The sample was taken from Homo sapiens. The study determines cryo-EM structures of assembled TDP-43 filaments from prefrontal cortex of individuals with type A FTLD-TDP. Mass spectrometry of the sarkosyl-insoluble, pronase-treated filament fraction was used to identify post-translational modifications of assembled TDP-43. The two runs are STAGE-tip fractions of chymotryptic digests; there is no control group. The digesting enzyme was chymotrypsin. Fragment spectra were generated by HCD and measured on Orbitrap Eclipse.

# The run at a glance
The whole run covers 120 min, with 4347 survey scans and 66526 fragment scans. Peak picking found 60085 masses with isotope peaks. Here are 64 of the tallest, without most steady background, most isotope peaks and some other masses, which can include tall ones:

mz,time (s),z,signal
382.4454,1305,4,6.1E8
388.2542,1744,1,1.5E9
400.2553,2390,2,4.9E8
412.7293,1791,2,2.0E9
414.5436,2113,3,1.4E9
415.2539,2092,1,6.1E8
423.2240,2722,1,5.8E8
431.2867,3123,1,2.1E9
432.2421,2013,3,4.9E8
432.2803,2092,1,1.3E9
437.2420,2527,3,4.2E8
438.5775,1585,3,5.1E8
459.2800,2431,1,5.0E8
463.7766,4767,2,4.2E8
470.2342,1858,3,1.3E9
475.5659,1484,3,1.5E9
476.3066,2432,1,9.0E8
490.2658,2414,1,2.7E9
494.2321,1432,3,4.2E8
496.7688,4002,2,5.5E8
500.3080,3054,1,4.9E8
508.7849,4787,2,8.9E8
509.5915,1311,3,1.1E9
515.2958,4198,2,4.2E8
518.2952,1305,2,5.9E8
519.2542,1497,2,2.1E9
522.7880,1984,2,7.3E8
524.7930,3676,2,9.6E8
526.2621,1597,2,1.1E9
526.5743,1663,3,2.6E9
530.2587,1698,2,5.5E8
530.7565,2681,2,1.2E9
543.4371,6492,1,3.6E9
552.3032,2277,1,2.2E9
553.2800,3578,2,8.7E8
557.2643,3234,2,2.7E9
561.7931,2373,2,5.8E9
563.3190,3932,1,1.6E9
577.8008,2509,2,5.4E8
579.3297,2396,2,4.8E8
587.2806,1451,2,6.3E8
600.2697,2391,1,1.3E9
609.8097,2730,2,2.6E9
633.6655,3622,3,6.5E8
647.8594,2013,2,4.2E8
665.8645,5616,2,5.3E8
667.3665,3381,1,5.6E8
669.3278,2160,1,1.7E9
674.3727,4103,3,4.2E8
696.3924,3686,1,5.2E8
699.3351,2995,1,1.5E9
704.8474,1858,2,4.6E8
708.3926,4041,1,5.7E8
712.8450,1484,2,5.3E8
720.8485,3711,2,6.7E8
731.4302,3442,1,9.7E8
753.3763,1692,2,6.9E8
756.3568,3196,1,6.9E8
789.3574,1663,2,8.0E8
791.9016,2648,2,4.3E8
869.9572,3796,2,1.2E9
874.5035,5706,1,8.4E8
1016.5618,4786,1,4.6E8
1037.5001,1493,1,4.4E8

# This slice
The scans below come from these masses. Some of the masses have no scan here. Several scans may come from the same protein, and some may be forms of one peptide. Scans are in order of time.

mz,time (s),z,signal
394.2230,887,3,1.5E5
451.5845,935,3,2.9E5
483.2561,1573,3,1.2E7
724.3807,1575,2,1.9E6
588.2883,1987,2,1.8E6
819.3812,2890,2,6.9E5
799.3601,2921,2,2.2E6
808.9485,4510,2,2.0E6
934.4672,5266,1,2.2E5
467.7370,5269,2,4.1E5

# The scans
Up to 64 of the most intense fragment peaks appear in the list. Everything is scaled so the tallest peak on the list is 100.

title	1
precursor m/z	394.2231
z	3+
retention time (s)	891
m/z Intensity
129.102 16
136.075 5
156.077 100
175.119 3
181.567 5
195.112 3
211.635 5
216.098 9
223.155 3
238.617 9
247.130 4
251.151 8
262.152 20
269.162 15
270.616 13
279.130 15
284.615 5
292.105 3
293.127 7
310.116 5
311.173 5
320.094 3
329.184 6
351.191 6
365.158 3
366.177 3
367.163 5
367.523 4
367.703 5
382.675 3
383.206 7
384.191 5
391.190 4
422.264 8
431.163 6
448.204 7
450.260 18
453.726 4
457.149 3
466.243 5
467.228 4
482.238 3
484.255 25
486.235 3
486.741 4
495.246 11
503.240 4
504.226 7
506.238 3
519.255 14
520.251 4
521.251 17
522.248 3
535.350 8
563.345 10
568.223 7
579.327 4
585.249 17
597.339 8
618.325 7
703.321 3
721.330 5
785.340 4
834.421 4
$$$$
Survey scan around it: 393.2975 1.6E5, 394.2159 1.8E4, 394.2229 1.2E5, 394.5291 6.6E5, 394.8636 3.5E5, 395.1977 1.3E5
Peptide matches:
* RHGVIVAADSR | 0.99
Source protein: Proteasome subunit beta type-5 (PSMB5, P28074)
Peak labels:
262.152 → y_2
450.260 → b_4
519.255 → y_5
563.345 → b_5
216.098 → y_4-NH3++
422.264 → a_4
535.350 → a_5
618.325 → y_6
351.191 → b_3
175.119 → y_1

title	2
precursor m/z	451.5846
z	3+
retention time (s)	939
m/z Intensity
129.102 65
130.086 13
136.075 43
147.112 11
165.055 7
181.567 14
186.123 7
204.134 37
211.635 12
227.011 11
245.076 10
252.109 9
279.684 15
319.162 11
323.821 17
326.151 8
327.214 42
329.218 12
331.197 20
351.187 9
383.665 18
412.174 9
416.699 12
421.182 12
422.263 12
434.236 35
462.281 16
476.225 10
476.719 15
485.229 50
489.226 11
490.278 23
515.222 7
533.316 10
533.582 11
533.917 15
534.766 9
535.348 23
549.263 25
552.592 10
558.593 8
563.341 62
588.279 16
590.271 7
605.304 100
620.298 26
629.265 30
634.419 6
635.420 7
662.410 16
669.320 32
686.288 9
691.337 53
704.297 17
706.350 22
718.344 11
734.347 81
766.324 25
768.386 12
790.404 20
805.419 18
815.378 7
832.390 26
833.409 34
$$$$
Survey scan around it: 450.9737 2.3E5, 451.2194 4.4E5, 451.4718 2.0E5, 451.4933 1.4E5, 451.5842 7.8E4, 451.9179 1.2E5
Relative to scan 1, the neutral mass is about 172.08 Da heavier. Recurring here: that scan's b_3 and b_5. Moved by the same mass: that scan's y_2 to 434.236 (y_4 here), y_5 to 691.337 (y_7 here), y_6 to 790.404 (y_8 here).
Peptide matches:
* RHGVIVAADSRAT | 0.99
Source protein: Proteasome subunit beta type-5 (PSMB5, P28074)
Peak labels:
563.341 → b_5
691.337 → y_7
434.236 → y_4
620.298 → y_6
549.263 → y_5
535.348 → a_5
790.404 → y_8
662.410 → b_6
351.187 → b_3
634.419 → a_6

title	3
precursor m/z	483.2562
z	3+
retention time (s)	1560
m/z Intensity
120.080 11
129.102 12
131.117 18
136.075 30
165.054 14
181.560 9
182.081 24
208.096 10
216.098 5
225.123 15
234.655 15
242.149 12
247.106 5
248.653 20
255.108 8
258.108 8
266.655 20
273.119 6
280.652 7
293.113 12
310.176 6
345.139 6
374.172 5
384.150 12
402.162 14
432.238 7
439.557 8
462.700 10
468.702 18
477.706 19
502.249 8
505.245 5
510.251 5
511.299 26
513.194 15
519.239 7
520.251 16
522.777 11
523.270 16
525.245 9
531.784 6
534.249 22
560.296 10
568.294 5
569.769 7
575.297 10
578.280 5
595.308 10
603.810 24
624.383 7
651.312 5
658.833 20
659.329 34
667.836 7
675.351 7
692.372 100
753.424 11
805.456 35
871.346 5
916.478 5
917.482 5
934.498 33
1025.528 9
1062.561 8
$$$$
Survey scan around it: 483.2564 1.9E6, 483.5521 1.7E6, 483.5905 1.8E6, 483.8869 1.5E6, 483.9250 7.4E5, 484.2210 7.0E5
Peptide matches:
* LQGSQELPREKY | 0.99
Source protein: Immunoglobulin alpha-2 heavy chain (P0DOX2) (or a close relative)
Peak labels:
692.372 → y_5
805.456 → y_6
659.329 → y_11-NH3++
934.498 → y_7
136.075 → immonium Y
511.299 → internal PREK
182.081 → y_1
603.810 → y_10++
658.833 → y_11-H2O++
523.270 → y_8-NH3++
225.123 → b_2-NH3
402.162 → internal GSQE
242.149 → b_2
522.777 → y_8-H2O++
575.297 → y_9++
258.108 → internal QE
1062.561 → y_8
255.108 → internal QGS-H2O
667.836 → y_11++
675.351 → y_5-NH3
310.176 → y_2
531.784 → y_8++
273.119 → internal QGS
345.139 → internal SQE
917.482 → y_7-NH3
216.098 → internal SQ
916.478 → y_7-H2O

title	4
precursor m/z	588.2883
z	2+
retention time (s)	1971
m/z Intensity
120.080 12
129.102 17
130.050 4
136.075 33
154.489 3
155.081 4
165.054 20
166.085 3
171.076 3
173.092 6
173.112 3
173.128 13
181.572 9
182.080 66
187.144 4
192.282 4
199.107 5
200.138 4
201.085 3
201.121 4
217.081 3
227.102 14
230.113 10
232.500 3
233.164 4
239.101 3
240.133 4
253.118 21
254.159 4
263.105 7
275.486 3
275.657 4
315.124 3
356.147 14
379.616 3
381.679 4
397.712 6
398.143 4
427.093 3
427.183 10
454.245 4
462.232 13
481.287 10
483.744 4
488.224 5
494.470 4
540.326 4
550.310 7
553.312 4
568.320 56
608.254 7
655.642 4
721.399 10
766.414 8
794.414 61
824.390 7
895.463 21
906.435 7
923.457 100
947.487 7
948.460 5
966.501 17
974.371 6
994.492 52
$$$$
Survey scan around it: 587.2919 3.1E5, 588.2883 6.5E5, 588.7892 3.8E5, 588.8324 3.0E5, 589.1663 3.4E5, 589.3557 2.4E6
Peptide matches:
* RPNLSPEEAY | 0.99
Source protein: Proteasome subunit beta type-8 (PSMB8, P28062)
Peak labels:
923.457 → b_8
182.080 → y_1
794.414 → b_7
568.320 → b_5
994.492 → b_9
136.075 → immonium Y
253.118 → y_2
895.463 → a_8
966.501 → a_9
356.147 → internal PEE
227.102 → internal PE
462.232 → b_8++
173.128 → internal LS-CO
481.287 → b_4
427.183 → internal PEEA
766.414 → a_7
906.435 → b_8-NH3
608.254 → y_5
550.310 → b_5-H2O
397.712 → b_7++
173.092 → internal EA-CO
199.107 → internal PE-CO
254.159 → b_2
275.657 → b_5-H2O++
540.326 → a_5
201.121 → internal LS
201.085 → internal EA

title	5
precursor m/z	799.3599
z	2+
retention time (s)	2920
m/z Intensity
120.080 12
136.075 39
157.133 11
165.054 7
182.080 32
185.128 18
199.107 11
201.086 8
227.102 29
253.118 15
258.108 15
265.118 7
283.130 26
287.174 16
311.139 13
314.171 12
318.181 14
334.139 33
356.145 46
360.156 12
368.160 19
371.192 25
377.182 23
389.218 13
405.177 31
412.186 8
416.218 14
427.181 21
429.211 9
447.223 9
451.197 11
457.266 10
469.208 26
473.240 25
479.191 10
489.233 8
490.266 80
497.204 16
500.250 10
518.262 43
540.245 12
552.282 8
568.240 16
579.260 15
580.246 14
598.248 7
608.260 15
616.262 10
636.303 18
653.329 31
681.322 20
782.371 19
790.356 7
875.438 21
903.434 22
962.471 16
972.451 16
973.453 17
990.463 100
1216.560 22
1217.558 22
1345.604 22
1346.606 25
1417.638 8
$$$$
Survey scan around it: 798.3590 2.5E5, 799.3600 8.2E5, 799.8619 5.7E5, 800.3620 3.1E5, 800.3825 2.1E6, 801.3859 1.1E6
Against scan 4, the neutral mass is about 422.14 Da heavier. Shared peaks include that scan's y_1, y_2 and y_5. Shifted by that mass: scan 4's b_4 to 903.434 (b_8 here), b_5 to 990.463 (b_9 here), b_7 to 1216.560 (b_11 here), b_8 to 1345.604 (b_12 here).
Peptide matches:
* DSGYRPNLSPEEAY | 0.99
Source protein: Proteasome subunit beta type-8 (PSMB8, P28062)
Peak labels:
990.463 → b_9
356.145 → internal PEE
136.075 → immonium Y
182.080 → y_1
1346.606 → b_12 13C
1217.558 → b_11 13C
1345.604 → b_12
903.434 → b_8
1216.560 → b_11
875.438 → a_8
427.181 → internal PEEA
973.453 → b_9-NH3
972.451 → b_9-H2O
962.471 → a_9
608.260 → y_5
253.118 → y_2
579.260 → b_5
790.356 → b_7

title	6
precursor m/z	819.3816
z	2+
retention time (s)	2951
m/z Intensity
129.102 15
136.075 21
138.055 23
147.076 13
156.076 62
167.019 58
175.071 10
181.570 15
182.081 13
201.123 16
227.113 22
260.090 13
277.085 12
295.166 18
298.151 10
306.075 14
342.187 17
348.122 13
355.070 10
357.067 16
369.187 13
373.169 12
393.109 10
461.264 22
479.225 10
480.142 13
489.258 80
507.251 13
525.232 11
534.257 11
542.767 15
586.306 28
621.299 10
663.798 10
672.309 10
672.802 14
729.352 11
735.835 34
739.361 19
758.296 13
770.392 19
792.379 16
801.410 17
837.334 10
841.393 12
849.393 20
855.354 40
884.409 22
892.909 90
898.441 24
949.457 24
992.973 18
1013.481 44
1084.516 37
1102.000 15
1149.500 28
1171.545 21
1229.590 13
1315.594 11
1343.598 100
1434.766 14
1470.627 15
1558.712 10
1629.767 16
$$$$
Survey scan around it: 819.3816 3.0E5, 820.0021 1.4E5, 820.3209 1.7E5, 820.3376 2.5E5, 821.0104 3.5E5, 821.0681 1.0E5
Peptide matches:
* ARNFPPSQDASGDLY | 0.99
Source protein: Immunoglobulin alpha-2 heavy chain (P0DOX2) (or a close relative)
Peak labels:
1343.598 → b_13
489.258 → b_4
1013.481 → b_9
1084.516 → b_10
1149.500 → y_11
586.306 → b_5
898.441 → b_8
461.264 → a_4
136.075 → immonium Y
1171.545 → b_11
770.392 → b_7
295.166 → y_2
342.187 → b_3
542.767 → b_10++
182.081 → y_1
260.090 → internal SGD
507.251 → b_9++
373.169 → internal SGDL
525.232 → internal PPSQD
534.257 → b_10-NH3++
1315.594 → a_13
672.309 → b_13++
663.798 → b_13-NH3++

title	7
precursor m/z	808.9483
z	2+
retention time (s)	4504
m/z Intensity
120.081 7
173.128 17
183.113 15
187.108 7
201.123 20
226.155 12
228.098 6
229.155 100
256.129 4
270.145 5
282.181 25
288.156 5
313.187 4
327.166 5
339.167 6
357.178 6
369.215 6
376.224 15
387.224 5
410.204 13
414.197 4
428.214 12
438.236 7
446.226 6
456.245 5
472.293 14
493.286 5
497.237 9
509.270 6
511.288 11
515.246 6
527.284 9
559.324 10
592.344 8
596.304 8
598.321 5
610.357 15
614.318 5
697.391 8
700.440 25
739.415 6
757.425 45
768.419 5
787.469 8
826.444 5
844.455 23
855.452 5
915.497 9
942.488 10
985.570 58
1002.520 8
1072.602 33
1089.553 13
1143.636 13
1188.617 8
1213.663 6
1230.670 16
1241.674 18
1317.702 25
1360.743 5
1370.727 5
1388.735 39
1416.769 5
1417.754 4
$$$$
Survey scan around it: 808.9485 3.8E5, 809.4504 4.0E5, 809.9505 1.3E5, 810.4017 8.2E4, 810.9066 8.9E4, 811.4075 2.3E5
Peptide matches:
* VTVSSASPTSPKVFPL | 0.99
Source protein: Immunoglobulin alpha-2 heavy chain (P0DOX2)
Peak labels:
229.155 → y_2
985.570 → y_9
1388.735 → b_14
1072.602 → y_10
282.181 → b_3-H2O
700.440 → y_6
1317.702 → y_13
201.123 → b_2
1241.674 → b_13
173.128 → a_2
1230.670 → y_12
376.224 → y_3
610.357 → internal PTSPKV
183.113 → b_2-H2O
472.293 → internal PKVF
1143.636 → y_11
226.155 → internal PK
511.288 → internal PTSPK
527.284 → b_6-H2O
787.469 → y_7
187.108 → internal VS
120.081 → immonium F
357.178 → internal ASPT
369.215 → b_4-H2O
288.156 → internal TVS
1360.743 → a_14
387.224 → b_4
614.318 → b_7-H2O
1416.769 → y_14
270.145 → internal TVS-H2O
1370.727 → b_14-H2O
456.245 → b_5-H2O
493.286 → y_9++
256.129 → internal ASP
313.187 → internal SPK

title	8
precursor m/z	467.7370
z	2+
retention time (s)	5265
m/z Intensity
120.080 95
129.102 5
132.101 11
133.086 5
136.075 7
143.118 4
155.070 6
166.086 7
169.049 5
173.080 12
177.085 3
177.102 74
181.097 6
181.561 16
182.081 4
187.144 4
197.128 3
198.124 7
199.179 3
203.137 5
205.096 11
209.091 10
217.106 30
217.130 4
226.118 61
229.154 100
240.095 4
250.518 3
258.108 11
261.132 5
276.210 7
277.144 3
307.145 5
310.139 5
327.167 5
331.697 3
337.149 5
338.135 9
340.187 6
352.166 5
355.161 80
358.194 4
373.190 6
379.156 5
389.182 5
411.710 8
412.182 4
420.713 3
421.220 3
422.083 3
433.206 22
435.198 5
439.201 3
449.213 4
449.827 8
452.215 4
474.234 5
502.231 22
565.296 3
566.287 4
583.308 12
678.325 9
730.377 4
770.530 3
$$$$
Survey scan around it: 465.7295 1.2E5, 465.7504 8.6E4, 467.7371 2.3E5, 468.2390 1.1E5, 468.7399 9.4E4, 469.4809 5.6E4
Peptide matches:
* GFFPQEPL | 0.99
Source protein: Immunoglobulin alpha-2 heavy chain (P0DOX2) (or a close relative)
Peak labels:
229.154 → y_2
120.080 → immonium F
355.161 → internal PQE
177.102 → a_2
226.118 → internal PQ
502.231 → internal FPQE
583.308 → y_5
205.096 → b_2
258.108 → internal QE
132.101 → y_1
198.124 → internal PQ-CO
340.187 → y_3-H2O
337.149 → internal PQE-H2O
352.166 → b_3
358.194 → y_3
566.287 → y_5-NH3
449.213 → b_4
730.377 → y_6
240.095 → internal QE-H2O
452.215 → internal PQEP
565.296 → y_5-H2O
421.220 → a_4

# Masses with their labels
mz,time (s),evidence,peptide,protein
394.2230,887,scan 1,RHGVIVAADSR,PSMB5
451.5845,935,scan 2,RHGVIVAADSRAT,PSMB5
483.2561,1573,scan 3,LQGSQELPREKY,Immunoglobulin alpha-2 heavy chain (P0DOX2) (or a close relative)
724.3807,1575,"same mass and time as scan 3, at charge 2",LQGSQELPREKY,Immunoglobulin alpha-2 heavy chain (P0DOX2) (or a close relative)
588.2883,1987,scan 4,RPNLSPEEAY,PSMB8
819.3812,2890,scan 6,ARNFPPSQDASGDLY,Immunoglobulin alpha-2 heavy chain (P0DOX2) (or a close relative)
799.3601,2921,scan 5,DSGYRPNLSPEEAY,PSMB8
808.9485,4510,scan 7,VTVSSASPTSPKVFPL,Immunoglobulin alpha-2 heavy chain (P0DOX2)
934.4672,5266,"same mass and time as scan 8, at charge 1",GFFPQEPL,Immunoglobulin alpha-2 heavy chain (P0DOX2) (or a close relative)
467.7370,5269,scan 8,GFFPQEPL,Immunoglobulin alpha-2 heavy chain (P0DOX2) (or a close relative)

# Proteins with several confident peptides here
- Scans 1 and 2: 2 peptides of Proteasome subunit beta type-5 (PSMB5, P28074). These scans cover residues 68-80 of its 263 residues.
- Scans 3, 6, 7 and 8: 4 peptides of Immunoglobulin alpha-2 heavy chain (P0DOX2). These scans cover residues 111-126, 145-152, 165-179 and 367-378 of its 455 residues. 3 of the peptides could also come from a close relative.
- Scans 4 and 5: 2 peptides of Proteasome subunit beta type-8 (PSMB8, P28062). These scans cover residues 212-225 of its 276 residues.